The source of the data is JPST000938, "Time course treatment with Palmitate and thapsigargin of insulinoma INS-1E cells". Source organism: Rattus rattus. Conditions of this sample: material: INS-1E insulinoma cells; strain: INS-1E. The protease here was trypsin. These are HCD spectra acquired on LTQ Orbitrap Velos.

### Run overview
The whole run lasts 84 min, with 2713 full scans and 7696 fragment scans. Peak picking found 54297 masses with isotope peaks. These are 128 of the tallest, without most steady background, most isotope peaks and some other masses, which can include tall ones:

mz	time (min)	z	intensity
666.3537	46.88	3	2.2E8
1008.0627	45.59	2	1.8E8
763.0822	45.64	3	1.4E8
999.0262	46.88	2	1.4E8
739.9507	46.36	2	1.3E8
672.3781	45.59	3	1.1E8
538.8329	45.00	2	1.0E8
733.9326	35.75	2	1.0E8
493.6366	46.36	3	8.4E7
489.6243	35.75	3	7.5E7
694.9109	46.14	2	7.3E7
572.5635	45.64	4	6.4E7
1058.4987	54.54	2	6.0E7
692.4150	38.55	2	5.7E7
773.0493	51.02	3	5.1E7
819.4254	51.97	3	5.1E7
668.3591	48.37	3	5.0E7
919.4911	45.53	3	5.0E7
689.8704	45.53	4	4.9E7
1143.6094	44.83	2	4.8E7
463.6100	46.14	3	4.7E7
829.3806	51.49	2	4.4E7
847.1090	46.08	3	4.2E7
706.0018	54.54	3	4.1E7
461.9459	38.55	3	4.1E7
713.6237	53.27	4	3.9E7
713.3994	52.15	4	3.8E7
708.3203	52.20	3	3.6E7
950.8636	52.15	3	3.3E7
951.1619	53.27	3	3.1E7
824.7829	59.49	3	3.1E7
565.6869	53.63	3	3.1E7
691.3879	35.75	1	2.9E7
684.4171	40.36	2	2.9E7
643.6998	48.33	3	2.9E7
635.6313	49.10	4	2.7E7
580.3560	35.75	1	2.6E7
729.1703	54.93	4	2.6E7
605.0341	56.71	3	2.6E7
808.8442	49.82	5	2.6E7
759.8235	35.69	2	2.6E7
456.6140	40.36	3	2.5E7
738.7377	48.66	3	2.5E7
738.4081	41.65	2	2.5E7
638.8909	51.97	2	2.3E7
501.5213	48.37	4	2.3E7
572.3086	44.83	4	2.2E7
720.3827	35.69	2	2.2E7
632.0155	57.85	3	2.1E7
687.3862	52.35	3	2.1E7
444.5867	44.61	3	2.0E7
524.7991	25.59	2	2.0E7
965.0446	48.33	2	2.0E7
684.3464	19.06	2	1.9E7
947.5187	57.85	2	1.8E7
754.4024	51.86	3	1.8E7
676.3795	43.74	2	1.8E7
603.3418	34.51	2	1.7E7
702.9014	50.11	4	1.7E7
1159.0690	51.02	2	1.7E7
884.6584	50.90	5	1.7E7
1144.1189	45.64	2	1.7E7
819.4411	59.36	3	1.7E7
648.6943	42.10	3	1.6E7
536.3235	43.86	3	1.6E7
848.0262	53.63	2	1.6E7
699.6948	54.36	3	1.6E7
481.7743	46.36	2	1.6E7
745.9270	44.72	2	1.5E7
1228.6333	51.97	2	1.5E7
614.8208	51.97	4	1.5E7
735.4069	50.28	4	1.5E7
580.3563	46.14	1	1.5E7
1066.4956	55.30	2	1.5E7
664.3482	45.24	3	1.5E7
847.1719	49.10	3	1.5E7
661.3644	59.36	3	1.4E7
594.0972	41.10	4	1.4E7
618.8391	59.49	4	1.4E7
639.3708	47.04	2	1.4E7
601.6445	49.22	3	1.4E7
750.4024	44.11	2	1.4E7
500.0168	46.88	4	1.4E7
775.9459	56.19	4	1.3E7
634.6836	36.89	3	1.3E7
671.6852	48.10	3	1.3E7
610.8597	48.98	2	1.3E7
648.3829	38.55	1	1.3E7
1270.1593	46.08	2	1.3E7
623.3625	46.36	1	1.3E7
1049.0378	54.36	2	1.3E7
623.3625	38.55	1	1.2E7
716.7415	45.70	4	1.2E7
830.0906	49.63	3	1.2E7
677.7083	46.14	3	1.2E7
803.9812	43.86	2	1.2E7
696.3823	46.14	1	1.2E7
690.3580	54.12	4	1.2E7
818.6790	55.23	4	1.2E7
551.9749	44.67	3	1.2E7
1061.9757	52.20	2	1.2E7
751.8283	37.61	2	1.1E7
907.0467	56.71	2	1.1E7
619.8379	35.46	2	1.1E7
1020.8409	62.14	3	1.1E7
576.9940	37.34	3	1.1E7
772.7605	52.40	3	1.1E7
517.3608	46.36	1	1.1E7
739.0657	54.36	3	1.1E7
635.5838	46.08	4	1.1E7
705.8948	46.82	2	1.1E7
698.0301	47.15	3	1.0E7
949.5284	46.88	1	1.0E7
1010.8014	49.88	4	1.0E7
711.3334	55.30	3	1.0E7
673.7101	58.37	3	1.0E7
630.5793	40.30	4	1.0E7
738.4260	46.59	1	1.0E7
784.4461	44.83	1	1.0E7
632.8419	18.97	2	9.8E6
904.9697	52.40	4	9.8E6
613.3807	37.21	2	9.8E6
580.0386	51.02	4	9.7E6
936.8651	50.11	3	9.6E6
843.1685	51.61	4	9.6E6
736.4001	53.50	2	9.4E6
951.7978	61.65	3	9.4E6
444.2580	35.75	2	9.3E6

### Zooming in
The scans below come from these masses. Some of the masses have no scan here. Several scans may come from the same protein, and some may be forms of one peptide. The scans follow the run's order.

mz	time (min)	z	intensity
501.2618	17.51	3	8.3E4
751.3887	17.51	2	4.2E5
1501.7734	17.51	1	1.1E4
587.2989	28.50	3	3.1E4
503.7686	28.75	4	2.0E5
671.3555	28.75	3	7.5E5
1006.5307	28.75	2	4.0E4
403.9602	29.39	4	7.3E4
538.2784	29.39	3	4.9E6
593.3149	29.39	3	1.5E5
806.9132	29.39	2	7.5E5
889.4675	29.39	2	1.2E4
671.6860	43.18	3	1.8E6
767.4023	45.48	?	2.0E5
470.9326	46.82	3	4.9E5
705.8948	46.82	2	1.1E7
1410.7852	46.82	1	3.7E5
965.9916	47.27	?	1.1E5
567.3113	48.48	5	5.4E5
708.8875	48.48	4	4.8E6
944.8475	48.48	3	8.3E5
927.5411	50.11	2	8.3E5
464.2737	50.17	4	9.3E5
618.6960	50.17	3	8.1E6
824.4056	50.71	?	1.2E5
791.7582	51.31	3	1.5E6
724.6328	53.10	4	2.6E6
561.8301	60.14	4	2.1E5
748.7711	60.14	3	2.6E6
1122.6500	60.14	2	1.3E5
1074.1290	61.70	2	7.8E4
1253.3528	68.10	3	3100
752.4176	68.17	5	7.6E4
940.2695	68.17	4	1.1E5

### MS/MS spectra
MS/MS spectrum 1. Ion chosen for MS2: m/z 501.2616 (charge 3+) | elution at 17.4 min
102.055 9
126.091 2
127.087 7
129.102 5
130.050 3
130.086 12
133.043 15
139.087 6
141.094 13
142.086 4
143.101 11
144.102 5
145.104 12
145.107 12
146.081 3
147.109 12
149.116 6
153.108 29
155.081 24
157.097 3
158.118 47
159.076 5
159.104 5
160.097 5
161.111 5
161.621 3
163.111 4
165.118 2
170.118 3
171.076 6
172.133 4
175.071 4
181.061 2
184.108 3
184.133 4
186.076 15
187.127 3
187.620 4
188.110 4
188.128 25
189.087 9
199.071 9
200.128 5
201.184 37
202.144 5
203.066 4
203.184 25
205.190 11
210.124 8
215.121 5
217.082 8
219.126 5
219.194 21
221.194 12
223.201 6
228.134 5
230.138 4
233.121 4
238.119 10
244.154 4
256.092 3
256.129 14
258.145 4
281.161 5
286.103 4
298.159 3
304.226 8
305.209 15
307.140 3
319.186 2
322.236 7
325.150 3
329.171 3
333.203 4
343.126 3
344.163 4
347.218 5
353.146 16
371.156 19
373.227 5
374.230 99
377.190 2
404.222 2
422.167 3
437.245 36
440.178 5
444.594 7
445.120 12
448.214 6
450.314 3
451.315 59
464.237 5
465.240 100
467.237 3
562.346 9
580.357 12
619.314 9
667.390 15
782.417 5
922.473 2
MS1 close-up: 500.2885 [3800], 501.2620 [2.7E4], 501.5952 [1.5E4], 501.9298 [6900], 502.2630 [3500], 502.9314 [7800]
Matches:
1. (itraq8)-C(cam)PGTDSEK(itraq8) (99%)
Peak assignments: imm. E 102.055, imm. C(cam) 133.043, internal PGT-H2O 238.119, internal PGT 256.129, intact tag 305.209, internal PGTD 371.156, a1 437.245, y1 451.315, b1 465.240, y2-H2O 562.346, y2 580.357, b3 619.314, y3 667.390, y4 782.417, y6-H2O 922.473

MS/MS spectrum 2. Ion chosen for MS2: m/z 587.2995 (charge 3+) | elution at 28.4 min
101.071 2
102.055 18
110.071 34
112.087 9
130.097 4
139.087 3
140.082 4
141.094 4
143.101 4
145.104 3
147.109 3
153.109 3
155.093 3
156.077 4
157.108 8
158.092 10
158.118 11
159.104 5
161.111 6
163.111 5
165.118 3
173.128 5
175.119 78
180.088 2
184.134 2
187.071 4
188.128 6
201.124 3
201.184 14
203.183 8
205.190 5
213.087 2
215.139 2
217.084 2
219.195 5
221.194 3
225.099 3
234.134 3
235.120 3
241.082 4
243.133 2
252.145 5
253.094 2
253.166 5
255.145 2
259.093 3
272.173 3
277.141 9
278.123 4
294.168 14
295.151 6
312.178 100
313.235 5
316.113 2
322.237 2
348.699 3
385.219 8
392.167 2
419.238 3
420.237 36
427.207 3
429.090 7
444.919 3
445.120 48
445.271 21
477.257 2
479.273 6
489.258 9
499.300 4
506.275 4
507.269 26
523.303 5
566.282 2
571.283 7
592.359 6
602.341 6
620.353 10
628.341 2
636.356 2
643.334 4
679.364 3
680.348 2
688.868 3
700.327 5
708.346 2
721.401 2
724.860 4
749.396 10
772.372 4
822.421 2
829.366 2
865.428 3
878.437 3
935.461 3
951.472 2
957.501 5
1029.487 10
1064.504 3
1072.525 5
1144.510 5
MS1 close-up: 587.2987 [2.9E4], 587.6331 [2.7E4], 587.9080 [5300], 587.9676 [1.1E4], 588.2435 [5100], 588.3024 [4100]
Matches:
1. (itraq8)-DSLEEGELRDHR (99%)
Peak assignments: imm. E 102.055, imm. H 110.071, imm. R-NH3 112.087, y1-H2O 157.108, y1-NH3 158.092, internal SL-CO 173.128, y1 175.119, internal EG 187.071, internal SL 201.124, internal LE-CO 215.139, internal DH-CO 225.099, internal EE-H2O 241.082, internal LE 243.133, internal DH 253.094, internal EE 259.093, y2-H2O 294.168, y2-NH3 295.151, y2 312.178, internal EEG 316.113, y5++ 348.699, internal LRD 385.219, b1 420.237, y3 427.207, a2 479.273, b2-H2O 489.258, b2 507.269, y4-NH3 566.282, a3 592.359, b3-H2O 602.341, b3 620.353, y5-NH3 679.364, a4 721.401, b10++ 724.860, b4 749.396, y7-NH3 865.428, b5 878.437, b6 935.461, b7 1064.504

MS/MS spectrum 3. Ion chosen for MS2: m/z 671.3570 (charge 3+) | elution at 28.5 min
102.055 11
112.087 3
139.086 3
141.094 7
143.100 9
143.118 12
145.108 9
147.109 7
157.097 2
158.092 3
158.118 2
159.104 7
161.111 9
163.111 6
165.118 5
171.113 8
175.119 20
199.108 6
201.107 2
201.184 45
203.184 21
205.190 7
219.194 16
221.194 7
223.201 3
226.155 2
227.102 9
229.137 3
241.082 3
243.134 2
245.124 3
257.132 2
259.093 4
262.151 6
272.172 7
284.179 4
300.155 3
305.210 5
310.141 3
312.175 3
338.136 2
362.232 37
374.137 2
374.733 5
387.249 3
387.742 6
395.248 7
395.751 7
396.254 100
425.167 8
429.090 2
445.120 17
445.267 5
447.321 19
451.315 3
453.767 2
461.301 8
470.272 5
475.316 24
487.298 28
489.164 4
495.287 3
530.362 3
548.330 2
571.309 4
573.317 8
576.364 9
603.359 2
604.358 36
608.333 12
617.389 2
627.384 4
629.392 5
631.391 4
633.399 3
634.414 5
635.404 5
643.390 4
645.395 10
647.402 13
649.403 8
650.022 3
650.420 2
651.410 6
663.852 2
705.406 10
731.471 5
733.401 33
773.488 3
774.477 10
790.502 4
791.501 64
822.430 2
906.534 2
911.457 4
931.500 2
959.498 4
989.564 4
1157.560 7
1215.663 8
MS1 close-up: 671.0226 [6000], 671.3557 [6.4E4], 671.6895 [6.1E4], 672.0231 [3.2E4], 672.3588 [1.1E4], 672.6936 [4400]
Matches:
1. (itraq8)-GLEEPEM(ox)DPK(itraq8)SR (99%)
Peak assignments: imm. E 102.055, imm. R-NH3 112.087, y1-NH3 158.092, y1 175.119, internal EP-CO 199.108, internal EP 227.102, internal EE-H2O 241.082, internal LE 243.134, y2-NH3 245.124, internal EE 259.093, y2 262.151, intact tag 305.210, b1 362.232, internal PEM(ox) 374.137, y4-H2O++ 387.249, y4-NH3++ 387.742, y4++ 396.254, a2 447.321, y5++ 453.767, b2 475.316, internal PEM(ox)D 489.164, internal PK(itraq8) 530.362, a3 576.364, b3 604.358, internal PK(itraq8)S 617.389, precursor-CH4SO+++ 650.022, a4 705.406, b4 733.401, y4-H2O 773.488, y4-NH3 774.477, y4 791.501, y5 906.534, a6 931.500, b6 959.498, y6-CH4SO 989.564, b8-CH4SO 1157.560, y8-CH4SO 1215.663

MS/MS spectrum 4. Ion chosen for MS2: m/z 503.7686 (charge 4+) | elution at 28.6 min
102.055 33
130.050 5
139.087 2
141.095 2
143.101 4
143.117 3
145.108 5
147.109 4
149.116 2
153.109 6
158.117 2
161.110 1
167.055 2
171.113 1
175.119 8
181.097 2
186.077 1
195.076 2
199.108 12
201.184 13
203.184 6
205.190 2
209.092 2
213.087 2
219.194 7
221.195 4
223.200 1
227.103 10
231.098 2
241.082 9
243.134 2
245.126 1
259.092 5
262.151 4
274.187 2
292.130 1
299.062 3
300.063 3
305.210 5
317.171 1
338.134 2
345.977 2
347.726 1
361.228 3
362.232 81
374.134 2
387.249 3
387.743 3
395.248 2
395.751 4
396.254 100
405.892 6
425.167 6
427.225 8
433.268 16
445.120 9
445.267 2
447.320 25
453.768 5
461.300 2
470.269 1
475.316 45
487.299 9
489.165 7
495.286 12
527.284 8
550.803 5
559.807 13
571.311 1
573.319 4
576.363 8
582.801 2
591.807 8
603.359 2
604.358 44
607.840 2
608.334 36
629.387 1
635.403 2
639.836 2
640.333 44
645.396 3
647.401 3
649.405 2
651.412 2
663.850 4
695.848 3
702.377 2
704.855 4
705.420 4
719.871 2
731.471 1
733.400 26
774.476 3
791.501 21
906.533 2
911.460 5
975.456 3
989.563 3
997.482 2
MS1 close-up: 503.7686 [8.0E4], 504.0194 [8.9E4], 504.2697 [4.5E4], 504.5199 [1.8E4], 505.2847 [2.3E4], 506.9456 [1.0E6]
Same neutral mass as scan 3, in a different charge state and at about the same time. The peaks in common include scan 3's b3, b4, y1, y2, y4, y4++, y5 and y5++.
Matches:
1. (itraq8)-GLEEPEM(ox)DPK(itraq8)SR (99%)
Peak assignments: imm. E 102.055, y1 175.119, internal EP-CO 199.108, internal EP-H2O 209.092, internal DP 213.087, internal EP 227.103, internal EE-CO 231.098, internal EE-H2O 241.082, internal LE 243.134, y2-NH3 245.126, internal EE 259.092, y2 262.151, intact tag 305.210, y3++ 347.726, b1 362.232, internal PEM(ox) 374.134, y4-H2O++ 387.249, y4-NH3++ 387.743, y4++ 396.254, y8+++ 427.225, a2 447.320, y5++ 453.768, b2 475.316, internal PEM(ox)D 489.165, y6-CH4SO++ 495.286, y6++ 527.284, y7-CH4SO++ 559.807, a3 576.363, y7-H2O++ 582.801, y7++ 591.807, b3 604.358, y8-CH4SO++ 608.334, y8++ 640.333, y9-H2O++ 695.848, y9++ 704.855, b4 733.400, y4-NH3 774.476, y4 791.501, y5 906.533, y6-CH4SO 989.563

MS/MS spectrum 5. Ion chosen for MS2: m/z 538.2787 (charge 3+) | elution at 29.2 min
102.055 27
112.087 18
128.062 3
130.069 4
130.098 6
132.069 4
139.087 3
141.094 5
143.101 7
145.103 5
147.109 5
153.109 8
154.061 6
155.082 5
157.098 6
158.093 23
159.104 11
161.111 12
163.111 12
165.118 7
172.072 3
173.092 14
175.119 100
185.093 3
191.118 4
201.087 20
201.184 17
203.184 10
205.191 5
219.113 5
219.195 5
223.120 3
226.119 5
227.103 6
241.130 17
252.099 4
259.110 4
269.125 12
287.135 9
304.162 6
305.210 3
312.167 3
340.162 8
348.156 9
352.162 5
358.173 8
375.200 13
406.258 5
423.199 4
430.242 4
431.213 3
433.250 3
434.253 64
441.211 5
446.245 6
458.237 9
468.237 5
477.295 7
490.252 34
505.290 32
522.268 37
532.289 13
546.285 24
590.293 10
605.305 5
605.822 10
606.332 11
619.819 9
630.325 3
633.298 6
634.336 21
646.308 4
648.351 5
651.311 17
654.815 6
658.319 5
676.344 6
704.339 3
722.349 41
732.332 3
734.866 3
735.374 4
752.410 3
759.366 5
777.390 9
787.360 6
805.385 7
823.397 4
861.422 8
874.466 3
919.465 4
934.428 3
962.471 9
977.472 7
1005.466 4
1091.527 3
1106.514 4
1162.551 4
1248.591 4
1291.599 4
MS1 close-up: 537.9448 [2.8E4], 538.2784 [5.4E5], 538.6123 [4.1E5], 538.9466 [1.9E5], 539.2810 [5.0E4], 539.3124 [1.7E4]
Matches:
1. (itraq8)-EAETRAEFAER (99%)
Peak assignments: imm. E 102.055, imm. R-NH3 112.087, y1-NH3 158.093, internal AE-CO 173.092, y1 175.119, internal FA-CO 191.118, internal AE 201.087, internal FA 219.113, y2-NH3 287.135, y2 304.162, intact tag 305.210, internal AEF 348.156, y3-NH3 358.173, y3 375.200, a1 406.258, y7-NH3++ 431.213, b1 434.253, b5++ 446.245, internal AETR 458.237, a2 477.295, y8++ 490.252, b2 505.290, y4 522.268, b7++ 546.285, y10++ 590.293, b8++ 619.819, y5-H2O 633.298, b3 634.336, y5 651.311, y6-H2O 704.339, y6 722.349, y7-NH3 861.422, b5-NH3 874.466, y8-NH3 962.471, y10-NH3 1162.551

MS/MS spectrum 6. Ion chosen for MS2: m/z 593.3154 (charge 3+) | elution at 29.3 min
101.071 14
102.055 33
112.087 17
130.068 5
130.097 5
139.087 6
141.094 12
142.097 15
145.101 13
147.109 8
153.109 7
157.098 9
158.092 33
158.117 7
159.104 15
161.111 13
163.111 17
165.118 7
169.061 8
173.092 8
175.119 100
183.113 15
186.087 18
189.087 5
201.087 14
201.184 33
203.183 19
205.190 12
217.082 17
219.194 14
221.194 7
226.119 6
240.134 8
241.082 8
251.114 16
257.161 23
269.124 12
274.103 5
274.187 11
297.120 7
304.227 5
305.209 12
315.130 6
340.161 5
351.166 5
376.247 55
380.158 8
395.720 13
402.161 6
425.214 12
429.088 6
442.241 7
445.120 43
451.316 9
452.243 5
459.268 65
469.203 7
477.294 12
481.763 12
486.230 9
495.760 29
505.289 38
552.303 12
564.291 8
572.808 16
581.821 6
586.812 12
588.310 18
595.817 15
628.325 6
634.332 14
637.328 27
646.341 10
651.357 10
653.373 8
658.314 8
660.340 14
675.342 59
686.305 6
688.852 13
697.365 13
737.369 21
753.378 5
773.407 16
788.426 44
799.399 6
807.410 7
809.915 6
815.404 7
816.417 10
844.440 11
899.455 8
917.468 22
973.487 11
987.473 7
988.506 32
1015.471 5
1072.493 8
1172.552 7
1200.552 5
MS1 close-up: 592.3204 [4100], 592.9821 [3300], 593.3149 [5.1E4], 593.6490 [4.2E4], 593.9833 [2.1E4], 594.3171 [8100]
Matches:
1. (itraq8)-AEERAELSEGQVR (99%)
Peak assignments: imm. Q 101.071, imm. E 102.055, imm. R-NH3 112.087, y1-NH3 158.092, internal AE-CO 173.092, y1 175.119, internal GQ 186.087, internal SE-CO 189.087, internal AE 201.087, internal SE 217.082, y2-NH3 257.161, internal SEG 274.103, y2 274.187, internal EGQ-H2O 297.120, intact tag 305.209, internal EGQ 315.130, b1 376.247, b4++ 395.720, internal SEGQ 402.161, y4-NH3 442.241, y4 459.268, a2 477.294, internal EERA 486.230, b6++ 495.760, b2 505.289, b7++ 552.303, y10-NH3++ 564.291, y10++ 572.808, b8-H2O++ 586.812, y5 588.310, b8++ 595.817, y11-H2O++ 628.325, b3 634.332, y11++ 637.328, y6-NH3 658.314, b9++ 660.340, y6 675.342, b10++ 688.852, b4-NH3 773.407, y7 788.426, b5-NH3 844.440, y8-H2O 899.455, y8 917.468, b6-NH3 973.487, y9 988.506

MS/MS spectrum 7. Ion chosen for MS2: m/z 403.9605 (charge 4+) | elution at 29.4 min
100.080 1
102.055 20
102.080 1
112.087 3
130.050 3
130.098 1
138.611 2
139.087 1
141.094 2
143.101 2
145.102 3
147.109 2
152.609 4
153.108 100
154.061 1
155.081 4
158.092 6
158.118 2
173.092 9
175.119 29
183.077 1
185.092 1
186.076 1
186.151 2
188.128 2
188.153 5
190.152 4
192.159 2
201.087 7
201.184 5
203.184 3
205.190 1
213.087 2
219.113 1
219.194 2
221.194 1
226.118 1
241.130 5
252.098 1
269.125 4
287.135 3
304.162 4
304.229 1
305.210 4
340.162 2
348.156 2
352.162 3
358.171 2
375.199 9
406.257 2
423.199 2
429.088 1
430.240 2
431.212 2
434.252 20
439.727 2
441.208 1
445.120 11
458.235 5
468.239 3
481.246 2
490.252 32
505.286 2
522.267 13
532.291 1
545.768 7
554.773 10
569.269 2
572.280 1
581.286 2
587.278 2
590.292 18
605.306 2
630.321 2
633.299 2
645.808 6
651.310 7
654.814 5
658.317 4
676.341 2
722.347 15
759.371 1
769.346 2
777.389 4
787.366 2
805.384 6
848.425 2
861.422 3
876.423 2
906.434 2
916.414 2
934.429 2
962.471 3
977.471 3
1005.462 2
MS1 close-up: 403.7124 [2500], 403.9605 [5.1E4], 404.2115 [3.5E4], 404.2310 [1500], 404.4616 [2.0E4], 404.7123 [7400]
The same neutral mass as scan 5, in a different charge state and at about the same time. The peaks in common include that scan's y1, y2, y3, y4, y5, y6, y8++ and y10++.
Matches:
1. (itraq8)-EAETRAEFAER (99%)
Peak assignments: imm. E 102.055, imm. R-NH3 112.087, y1-NH3 158.092, y1 175.119, y2-NH3 287.135, y2 304.162, intact tag 305.210, internal AEF 348.156, y3-NH3 358.171, y3 375.199, a1 406.257, y7-NH3++ 431.212, b1 434.252, y7++ 439.727, internal AETR 458.235, y8-H2O++ 481.246, y8++ 490.252, y4 522.267, y9-H2O++ 545.768, y9++ 554.773, y10-H2O++ 581.286, y10++ 590.292, y5-H2O 633.299, y5 651.310, y6 722.347, y7-NH3 861.422, y8-NH3 962.471

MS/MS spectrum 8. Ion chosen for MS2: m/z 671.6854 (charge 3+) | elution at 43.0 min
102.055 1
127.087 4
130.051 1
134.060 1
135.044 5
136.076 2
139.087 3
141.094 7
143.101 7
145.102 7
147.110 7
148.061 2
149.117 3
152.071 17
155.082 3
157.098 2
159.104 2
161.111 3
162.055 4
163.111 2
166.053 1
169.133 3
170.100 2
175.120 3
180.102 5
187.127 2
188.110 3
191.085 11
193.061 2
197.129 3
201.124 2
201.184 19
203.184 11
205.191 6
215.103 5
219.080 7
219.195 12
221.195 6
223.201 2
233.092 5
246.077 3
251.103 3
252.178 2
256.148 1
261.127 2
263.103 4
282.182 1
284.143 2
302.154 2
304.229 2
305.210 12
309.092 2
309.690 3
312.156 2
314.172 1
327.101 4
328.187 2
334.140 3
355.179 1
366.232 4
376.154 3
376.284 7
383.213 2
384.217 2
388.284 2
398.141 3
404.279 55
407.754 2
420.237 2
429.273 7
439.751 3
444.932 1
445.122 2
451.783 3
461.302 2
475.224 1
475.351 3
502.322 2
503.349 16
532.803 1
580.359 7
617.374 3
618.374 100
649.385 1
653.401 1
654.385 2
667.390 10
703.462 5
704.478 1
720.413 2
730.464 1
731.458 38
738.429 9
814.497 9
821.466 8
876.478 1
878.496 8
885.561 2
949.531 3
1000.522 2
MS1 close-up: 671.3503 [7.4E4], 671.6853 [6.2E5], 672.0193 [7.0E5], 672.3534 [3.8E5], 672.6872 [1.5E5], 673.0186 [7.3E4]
Matches: none found

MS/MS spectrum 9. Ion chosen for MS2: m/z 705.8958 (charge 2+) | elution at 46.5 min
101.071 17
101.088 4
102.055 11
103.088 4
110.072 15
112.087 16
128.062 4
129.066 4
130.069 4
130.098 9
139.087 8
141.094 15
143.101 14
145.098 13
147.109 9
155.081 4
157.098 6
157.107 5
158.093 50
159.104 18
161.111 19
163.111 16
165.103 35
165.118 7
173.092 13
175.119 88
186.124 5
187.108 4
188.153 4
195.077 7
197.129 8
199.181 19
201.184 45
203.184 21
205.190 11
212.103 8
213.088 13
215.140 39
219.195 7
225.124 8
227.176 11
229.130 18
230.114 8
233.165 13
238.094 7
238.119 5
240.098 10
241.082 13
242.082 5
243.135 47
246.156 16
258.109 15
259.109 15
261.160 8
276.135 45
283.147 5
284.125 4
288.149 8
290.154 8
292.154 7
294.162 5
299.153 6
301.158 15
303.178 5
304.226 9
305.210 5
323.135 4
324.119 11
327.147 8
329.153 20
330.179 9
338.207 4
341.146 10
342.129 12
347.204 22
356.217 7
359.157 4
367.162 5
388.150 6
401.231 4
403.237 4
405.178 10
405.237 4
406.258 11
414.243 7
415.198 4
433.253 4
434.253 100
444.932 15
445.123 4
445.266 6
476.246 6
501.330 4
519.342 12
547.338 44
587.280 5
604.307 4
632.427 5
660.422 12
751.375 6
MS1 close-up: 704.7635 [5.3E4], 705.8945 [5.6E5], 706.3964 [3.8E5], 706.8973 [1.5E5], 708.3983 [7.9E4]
Matches:
1. (itraq8)-ELIFQETAR (99%)
Peak assignments: imm. Q 101.071, imm. E 102.055, imm. R-NH3 112.087, y1-H2O 157.107, y1-NH3 158.093, y1 175.119, y2-NH3 229.130, y4-NH3++ 230.114, y2 246.156, intact tag 305.210, y3-NH3 330.179, internal QET-H2O 341.146, y3 347.204, internal QET 359.157, internal FQE 405.178, a1 406.258, b1 434.253, y4 476.246, a2 519.342, b2 547.338, y5-NH3 587.280, y5 604.307, a3 632.427, b3 660.422, y6 751.375

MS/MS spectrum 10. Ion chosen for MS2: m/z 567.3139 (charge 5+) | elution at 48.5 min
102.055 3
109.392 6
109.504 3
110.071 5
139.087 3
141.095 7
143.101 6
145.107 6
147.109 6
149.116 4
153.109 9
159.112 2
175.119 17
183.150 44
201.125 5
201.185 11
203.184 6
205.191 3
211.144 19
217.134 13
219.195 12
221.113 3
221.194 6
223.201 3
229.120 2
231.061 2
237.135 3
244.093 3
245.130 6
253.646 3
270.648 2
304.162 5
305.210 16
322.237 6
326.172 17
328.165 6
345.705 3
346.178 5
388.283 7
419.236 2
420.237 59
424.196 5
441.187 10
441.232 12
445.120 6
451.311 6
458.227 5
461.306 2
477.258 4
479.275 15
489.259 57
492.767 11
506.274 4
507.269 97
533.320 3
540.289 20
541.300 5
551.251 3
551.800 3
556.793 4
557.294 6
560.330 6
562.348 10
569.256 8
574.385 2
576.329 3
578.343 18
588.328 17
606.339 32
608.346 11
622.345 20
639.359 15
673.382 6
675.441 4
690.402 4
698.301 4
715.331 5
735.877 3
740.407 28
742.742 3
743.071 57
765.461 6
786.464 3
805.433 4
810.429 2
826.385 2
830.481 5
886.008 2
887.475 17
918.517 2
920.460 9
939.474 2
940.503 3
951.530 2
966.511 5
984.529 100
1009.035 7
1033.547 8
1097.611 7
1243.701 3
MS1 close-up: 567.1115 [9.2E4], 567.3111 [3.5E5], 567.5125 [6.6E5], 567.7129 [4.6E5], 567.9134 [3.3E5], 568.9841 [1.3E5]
Matches:
1. (itraq8)-DSVPLDDQEK(itraq8)LPFTVVHER (99%)
Peak assignments: imm. E 102.055, imm. H 110.071, y1 175.119, internal PL-CO 183.150, internal TV 201.125, internal PL 211.144, internal PF-CO 217.134, y3++ 221.113, internal LD 229.120, internal DD 231.061, internal VH 237.135, internal DQ 244.093, internal PF 245.130, y4++ 270.648, y2 304.162, intact tag 305.210, internal PLD 326.172, internal PFT-H2O 328.165, internal PFT 346.178, b1 420.237, y3-NH3 424.196, a2 479.275, b2-H2O 489.259, y8++ 492.767, b2 507.269, y4 540.289, y4 iso1 541.300, internal EK(itraq8) 562.348, internal PLDDQ 569.256, a3 578.343, b3-H2O 588.328, b3 606.339, y5 639.359, internal EK(itraq8)L 675.441, internal QEK(itraq8) 690.402, internal PLDDQE 698.301, y6 740.407, y16+++ 743.071, y10++ 765.461, internal DQEK(itraq8) 805.433, y7 887.475, y13++ 951.530, y8-H2O 966.511, y8 984.529, y14++ 1009.035, y9 1097.611

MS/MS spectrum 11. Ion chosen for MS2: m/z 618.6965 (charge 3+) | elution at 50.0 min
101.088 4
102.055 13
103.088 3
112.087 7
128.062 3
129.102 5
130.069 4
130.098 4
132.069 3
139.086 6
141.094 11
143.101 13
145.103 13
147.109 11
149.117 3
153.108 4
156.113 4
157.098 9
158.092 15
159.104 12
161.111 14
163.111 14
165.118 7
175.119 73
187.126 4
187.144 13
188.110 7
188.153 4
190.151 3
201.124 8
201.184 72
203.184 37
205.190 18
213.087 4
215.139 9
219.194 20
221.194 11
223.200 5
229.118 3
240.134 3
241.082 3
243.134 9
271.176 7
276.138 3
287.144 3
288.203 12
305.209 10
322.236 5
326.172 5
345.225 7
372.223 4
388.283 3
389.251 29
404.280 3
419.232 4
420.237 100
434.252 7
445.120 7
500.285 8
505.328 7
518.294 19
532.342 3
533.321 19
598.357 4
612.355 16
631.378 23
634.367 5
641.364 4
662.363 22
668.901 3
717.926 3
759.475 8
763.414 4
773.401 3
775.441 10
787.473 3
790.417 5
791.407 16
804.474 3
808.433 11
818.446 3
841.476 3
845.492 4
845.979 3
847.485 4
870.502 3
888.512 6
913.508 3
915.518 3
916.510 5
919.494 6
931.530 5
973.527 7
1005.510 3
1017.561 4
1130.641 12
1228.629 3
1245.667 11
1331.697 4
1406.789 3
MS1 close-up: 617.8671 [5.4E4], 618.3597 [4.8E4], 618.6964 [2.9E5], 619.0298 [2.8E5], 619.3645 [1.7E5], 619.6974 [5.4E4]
Matches:
1. (itraq8)-DLEEK(itraq8)LETLR (99%)
Peak assignments: imm. E 102.055, imm. R-NH3 112.087, y1-NH3 158.092, y1 175.119, internal TL-CO 187.144, internal TL 215.139, internal LE 243.134, y2-NH3 271.176, y2 288.203, intact tag 305.209, y3-NH3 372.223, y3 389.251, b1 420.237, y4-H2O 500.285, a2 505.328, y4 518.294, y6++ 532.342, b2 533.321, b5++ 612.355, y5 631.378, a3 634.367, b3 662.363, b6++ 668.901, y9++ 717.926, a4 763.414, b4-H2O 773.401, b4 791.407, internal LEEK(itraq8) 804.474

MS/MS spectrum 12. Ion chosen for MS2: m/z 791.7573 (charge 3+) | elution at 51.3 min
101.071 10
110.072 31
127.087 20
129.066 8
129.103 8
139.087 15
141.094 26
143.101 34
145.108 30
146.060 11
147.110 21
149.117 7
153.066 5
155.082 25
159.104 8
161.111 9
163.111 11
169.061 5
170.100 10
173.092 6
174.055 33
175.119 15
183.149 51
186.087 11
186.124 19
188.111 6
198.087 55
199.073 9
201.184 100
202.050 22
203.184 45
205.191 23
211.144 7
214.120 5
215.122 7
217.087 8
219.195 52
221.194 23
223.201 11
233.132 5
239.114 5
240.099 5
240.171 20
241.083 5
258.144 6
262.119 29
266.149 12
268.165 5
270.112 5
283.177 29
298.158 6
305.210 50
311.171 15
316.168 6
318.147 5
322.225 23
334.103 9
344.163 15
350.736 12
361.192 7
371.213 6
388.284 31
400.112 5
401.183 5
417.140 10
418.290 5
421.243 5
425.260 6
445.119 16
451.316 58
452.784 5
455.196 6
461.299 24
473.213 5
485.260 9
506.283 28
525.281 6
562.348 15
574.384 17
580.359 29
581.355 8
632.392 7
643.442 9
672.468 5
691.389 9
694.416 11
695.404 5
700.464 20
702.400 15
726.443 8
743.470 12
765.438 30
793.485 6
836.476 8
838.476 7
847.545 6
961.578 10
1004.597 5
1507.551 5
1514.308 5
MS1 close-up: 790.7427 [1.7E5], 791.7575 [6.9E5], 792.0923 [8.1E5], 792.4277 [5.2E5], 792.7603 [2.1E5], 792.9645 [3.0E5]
Matches: not identified

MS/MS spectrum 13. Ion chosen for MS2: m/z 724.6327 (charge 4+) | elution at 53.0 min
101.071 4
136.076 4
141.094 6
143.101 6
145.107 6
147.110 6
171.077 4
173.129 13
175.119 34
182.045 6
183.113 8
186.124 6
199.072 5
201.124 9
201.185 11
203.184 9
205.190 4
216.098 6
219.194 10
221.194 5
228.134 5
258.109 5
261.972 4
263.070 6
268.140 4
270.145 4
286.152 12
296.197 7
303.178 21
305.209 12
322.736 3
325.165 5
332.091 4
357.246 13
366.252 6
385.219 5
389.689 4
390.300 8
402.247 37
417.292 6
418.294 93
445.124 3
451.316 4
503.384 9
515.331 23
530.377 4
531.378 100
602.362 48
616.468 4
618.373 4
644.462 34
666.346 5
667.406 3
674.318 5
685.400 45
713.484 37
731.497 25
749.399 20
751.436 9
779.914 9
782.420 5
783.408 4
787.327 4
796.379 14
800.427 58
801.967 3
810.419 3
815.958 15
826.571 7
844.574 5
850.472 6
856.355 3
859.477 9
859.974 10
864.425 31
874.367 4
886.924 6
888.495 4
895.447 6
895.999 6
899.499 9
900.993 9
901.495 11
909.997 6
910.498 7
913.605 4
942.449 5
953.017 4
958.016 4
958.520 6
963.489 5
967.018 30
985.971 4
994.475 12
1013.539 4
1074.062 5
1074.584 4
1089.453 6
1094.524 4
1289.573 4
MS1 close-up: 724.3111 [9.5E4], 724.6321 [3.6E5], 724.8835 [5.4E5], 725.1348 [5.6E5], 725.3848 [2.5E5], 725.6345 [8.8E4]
Matches:
1. (itraq8)-LLISLSQGNRDESTNVDM(ox)SLVQR (99%)
Peak assignments: imm. Q 101.071, internal IS-CO 173.129, y1 175.119, internal IS-H2O 183.113, internal IS 201.124, internal SQ 216.098, internal VQ 228.134, internal DM(ox) 263.070, y2-NH3 286.152, y2 303.178, intact tag 305.209, y3-NH3 385.219, a1 390.300, y3 402.247, b1 418.294, a2 503.384, y4 515.331, b2 531.378, y5 602.362, a3 616.468, b3 644.462, y6-CH4SO 685.400, b4-H2O 713.484, b4 731.497, y6 749.399, b11++ 751.436, y7-CH4SO 800.427, b12++ 815.958, b5-H2O 826.571, b5 844.574, b13-H2O++ 850.472, b13++ 859.477, b13++ iso1 859.974, y7 864.425, y8-CH4SO 899.499, b14-H2O++ 900.993, b14-H2O++ iso1 901.495, b14++ 909.997, b14++ iso1 910.498, b6-H2O 913.605, b15-H2O++ 958.016, b15-H2O++ iso1 958.520, y8 963.489, b15++ 967.018, y9-CH4SO 1013.539, b17++ 1074.062

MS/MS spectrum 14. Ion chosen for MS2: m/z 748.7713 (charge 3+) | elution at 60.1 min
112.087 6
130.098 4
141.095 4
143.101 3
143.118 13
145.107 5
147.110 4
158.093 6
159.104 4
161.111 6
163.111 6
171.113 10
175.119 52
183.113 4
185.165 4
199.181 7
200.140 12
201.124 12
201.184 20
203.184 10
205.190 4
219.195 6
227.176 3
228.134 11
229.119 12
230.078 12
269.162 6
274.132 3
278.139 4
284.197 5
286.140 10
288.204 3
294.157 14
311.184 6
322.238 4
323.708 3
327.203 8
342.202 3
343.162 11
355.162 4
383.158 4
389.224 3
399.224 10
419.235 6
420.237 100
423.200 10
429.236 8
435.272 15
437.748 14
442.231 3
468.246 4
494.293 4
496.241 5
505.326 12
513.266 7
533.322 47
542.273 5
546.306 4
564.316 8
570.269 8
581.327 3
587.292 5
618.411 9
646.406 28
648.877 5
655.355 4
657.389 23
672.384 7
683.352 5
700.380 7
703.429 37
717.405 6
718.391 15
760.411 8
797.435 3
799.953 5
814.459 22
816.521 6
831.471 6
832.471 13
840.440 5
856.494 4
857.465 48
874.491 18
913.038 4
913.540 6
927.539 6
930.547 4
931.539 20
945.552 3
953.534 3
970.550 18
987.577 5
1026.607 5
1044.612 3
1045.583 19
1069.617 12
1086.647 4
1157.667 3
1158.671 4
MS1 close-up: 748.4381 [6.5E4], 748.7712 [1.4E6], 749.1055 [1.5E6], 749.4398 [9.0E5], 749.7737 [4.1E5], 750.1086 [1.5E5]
Matches:
1. (itraq8)-DLIGIDNLVIPGREFIR (99%)
Peak assignments: imm. R-NH3 112.087, internal IG-CO 143.118, y1-NH3 158.093, internal IG 171.113, y1 175.119, internal LI-CO 199.181, internal NL-CO 200.140, internal ID-CO 201.124, internal LI 227.176, internal NL 228.134, internal ID 229.119, internal DN 230.078, internal LIG 284.197, internal GID 286.140, y2 288.204, internal PGR 311.184, internal NLV 327.203, internal IDN 343.162, y6++ 389.224, internal IGID 399.224, b1 420.237, y7-NH3++ 429.236, y3 435.272, y7++ 437.748, internal DNLV 442.231, y8++ 494.293, a2 505.326, b2 533.322, y4-H2O 546.306, y4 564.316, internal PGREF 587.292, a3 618.411, b3 646.406, y11-NH3++ 648.877, y11++ 657.389, internal PGREFI 700.380, b4 703.429, y6-NH3 760.411, y14++ 799.953, b5 816.521, y15++ 856.494, y7-NH3 857.465, y7 874.491, y16++ 913.038, b6-H2O 913.540, b6 931.539, y8-NH3 970.550, y8 987.577, b16-H2O++ 1026.607, b7 1045.583, y9-NH3 1069.617, y9 1086.647, b8 1158.671

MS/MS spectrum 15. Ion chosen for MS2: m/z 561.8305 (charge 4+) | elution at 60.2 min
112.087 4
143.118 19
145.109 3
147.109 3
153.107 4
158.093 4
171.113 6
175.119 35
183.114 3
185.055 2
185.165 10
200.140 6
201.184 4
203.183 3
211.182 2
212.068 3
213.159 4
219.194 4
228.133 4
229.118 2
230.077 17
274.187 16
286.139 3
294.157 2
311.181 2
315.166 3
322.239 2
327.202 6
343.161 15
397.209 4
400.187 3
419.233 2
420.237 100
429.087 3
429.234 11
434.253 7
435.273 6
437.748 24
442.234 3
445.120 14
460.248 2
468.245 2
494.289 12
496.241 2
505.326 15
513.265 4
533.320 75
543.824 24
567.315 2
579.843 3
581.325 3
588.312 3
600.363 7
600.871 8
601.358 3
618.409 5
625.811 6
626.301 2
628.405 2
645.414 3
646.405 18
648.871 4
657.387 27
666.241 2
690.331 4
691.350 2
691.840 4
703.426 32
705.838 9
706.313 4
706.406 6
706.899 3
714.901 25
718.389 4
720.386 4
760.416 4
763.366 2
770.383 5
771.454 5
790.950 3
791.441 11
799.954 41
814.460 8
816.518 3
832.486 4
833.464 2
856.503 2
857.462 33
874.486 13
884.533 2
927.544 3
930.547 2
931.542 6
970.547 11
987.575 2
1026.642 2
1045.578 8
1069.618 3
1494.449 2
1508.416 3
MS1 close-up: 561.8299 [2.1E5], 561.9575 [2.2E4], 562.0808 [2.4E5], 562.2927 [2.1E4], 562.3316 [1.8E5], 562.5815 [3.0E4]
The same neutral mass as scan 14, at another charge and at about the same time. Recurring here: scan 14's y3, y7, y7++, y8, y8++, y11++, y14++ and y15++.
Matches:
1. (itraq8)-DLIGIDNLVIPGREFIR (99%)
Peak assignments: imm. R-NH3 112.087, internal IG-CO 143.118, y1-NH3 158.093, internal IG 171.113, y1 175.119, internal LV-CO 185.165, internal NL-CO 200.140, internal LV 213.159, internal NL 228.133, internal ID 229.118, internal DN 230.077, internal GID 286.139, internal PGR 311.181, internal NLV 327.202, internal IDN 343.161, internal GIDN 400.187, b1 420.237, y7-NH3++ 429.234, y3 435.273, y7++ 437.748, internal DNLV 442.234, y8++ 494.289, a2 505.326, b2 533.320, y9++ 543.824, y10++ 600.363, y10++ iso1 600.871, a3 618.409, b3-H2O 628.405, b3 646.405, y11-NH3++ 648.871, y11++ 657.387, b4 703.426, y12++ 714.901, y6-NH3 760.416, y13++ 771.454, y14-H2O++ 790.950, y14-NH3++ 791.441, y14++ 799.954, b5 816.518, b13-NH3++ 832.486, y15++ 856.503, y7-NH3 857.462, y7 874.486, b6 931.542, y8-NH3 970.547, y8 987.575, b7 1045.578, y9-NH3 1069.618

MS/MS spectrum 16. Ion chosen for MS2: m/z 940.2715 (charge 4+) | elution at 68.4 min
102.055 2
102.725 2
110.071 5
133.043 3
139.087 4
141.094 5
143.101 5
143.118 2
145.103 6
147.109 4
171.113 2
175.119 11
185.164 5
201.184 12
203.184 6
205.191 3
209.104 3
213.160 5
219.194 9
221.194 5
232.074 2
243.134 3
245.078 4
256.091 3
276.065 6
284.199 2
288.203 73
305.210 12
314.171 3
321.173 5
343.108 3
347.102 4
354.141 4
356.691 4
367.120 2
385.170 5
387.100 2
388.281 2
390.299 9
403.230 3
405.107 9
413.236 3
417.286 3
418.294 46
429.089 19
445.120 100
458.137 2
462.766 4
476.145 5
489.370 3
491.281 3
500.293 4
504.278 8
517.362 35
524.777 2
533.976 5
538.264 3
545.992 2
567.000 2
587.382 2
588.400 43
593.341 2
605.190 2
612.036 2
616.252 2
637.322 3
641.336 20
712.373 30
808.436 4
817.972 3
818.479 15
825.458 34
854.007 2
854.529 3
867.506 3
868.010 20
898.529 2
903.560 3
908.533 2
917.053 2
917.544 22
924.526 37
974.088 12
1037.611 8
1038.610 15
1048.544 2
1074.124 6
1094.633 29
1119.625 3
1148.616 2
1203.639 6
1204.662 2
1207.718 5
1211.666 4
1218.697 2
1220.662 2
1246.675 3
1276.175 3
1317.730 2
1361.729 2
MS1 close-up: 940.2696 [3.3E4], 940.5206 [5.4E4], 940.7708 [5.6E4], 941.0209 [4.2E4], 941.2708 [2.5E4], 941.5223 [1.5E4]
Matches:
1. (itraq8)-IVAPSGSTADK(itraq8)VVIEAC(cam)DELGIVLAHTDLR (99%)
Peak assignments: imm. E 102.055, imm. H 110.071, imm. C(cam) 133.043, internal VA-CO 143.118, internal VA 171.113, y1 175.119, internal VI-CO 185.164, internal AH 209.104, internal VI 213.160, internal AC(cam) 232.074, internal IE 243.134, internal DE 245.078, internal C(cam)D 276.065, internal LGI 284.199, y2 288.203, intact tag 305.210, internal IEA 314.171, y5++ 321.173, internal AC(cam)D 347.102, internal HTD 354.141, y6++ 356.691, internal C(cam)DE-H2O 387.100, a1 390.299, y3 403.230, internal C(cam)DE 405.107, y7++ 413.236, b1 418.294, y8++ 462.766, internal EAC(cam)D 476.145, a2 489.370, y4 504.278, b2 517.362, b3 588.400, y5 641.336, y6 712.373, y7-NH3 808.436, b11++ 818.479, y7 825.458, b12++ 868.010, b7-H2O 898.529, b13-H2O++ 908.533, b13++ 917.544, y8 924.526, b14++ 974.088, y9 1037.611, b15++ 1038.610, b16++ 1074.124, y10 1094.633, b10 1203.639, b10 iso1 1204.662, y11 1207.718, b18++ 1211.666, b19++ 1276.175

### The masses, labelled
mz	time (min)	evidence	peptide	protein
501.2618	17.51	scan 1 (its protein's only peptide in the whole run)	(itraq8)-C(cam)PGTDSEK(itraq8)	Nmt2 (rests on one peptide)
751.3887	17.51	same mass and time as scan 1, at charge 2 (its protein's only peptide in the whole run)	(itraq8)-C(cam)PGTDSEK(itraq8)	Nmt2 (rests on one peptide)
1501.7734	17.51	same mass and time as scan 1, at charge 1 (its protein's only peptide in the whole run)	(itraq8)-C(cam)PGTDSEK(itraq8)	Nmt2 (rests on one peptide)
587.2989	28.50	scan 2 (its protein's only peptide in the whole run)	(itraq8)-DSLEEGELRDHR	Cdk11b (rests on one peptide)
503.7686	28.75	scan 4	(itraq8)-GLEEPEM(ox)DPK(itraq8)SR	Hnrnpul2
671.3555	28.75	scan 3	(itraq8)-GLEEPEM(ox)DPK(itraq8)SR	Hnrnpul2
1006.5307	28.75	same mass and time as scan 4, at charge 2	(itraq8)-GLEEPEM(ox)DPK(itraq8)SR	Hnrnpul2
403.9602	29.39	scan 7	(itraq8)-EAETRAEFAER	Tpm3 (or a close relative)
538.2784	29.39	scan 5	(itraq8)-EAETRAEFAER	Tpm3 (or a close relative)
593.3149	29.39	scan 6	(itraq8)-AEERAELSEGQVR	a variant or close relative of Tpm3
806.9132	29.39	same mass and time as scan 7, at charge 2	(itraq8)-EAETRAEFAER	Tpm3 (or a close relative)
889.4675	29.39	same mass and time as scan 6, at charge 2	(itraq8)-AEERAELSEGQVR	a variant or close relative of Tpm3
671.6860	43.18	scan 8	unknown	-
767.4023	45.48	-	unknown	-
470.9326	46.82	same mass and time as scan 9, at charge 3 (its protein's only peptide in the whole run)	(itraq8)-ELIFQETAR	Mapk3 (rests on one peptide)
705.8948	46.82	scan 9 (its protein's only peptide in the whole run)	(itraq8)-ELIFQETAR	Mapk3 (rests on one peptide)
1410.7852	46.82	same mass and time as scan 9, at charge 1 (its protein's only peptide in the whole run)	(itraq8)-ELIFQETAR	Mapk3 (rests on one peptide)
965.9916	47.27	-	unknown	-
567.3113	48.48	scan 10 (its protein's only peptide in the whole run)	(itraq8)-DSVPLDDQEK(itraq8)LPFTVVHER	Pigs (rests on one peptide)
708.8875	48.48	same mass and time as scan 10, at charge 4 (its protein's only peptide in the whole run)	(itraq8)-DSVPLDDQEK(itraq8)LPFTVVHER	Pigs (rests on one peptide)
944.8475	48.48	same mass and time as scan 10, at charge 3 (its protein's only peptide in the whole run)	(itraq8)-DSVPLDDQEK(itraq8)LPFTVVHER	Pigs (rests on one peptide)
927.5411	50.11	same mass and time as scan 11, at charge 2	(itraq8)-DLEEK(itraq8)LETLR	Dctn1
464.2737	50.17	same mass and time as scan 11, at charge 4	(itraq8)-DLEEK(itraq8)LETLR	Dctn1
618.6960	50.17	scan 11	(itraq8)-DLEEK(itraq8)LETLR	Dctn1
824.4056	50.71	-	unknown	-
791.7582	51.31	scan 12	unknown	-
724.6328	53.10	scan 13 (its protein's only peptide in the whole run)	(itraq8)-LLISLSQGNRDESTNVDM(ox)SLVQR	Anxa11 (rests on one peptide)
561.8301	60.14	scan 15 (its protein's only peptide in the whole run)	(itraq8)-DLIGIDNLVIPGREFIR	Farp1 (rests on one peptide)
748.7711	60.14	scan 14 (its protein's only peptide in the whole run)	(itraq8)-DLIGIDNLVIPGREFIR	Farp1 (rests on one peptide)
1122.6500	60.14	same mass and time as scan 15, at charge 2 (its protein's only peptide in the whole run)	(itraq8)-DLIGIDNLVIPGREFIR	Farp1 (rests on one peptide)
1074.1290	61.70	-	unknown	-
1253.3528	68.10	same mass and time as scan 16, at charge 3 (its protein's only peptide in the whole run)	(itraq8)-IVAPSGSTADK(itraq8)VVIEAC(cam)DELGIVLAHTDLR	Atic (rests on one peptide)
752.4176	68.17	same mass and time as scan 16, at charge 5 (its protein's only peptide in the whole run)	(itraq8)-IVAPSGSTADK(itraq8)VVIEAC(cam)DELGIVLAHTDLR	Atic (rests on one peptide)
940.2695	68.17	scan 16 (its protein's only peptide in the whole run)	(itraq8)-IVAPSGSTADK(itraq8)VVIEAC(cam)DELGIVLAHTDLR	Atic (rests on one peptide)

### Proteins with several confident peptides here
- Scans 5, 6 and 7: 2 peptides of Tropomyosin alpha-3 chain (Tpm3, Q63610, Rattus norvegicus) or of its close relatives.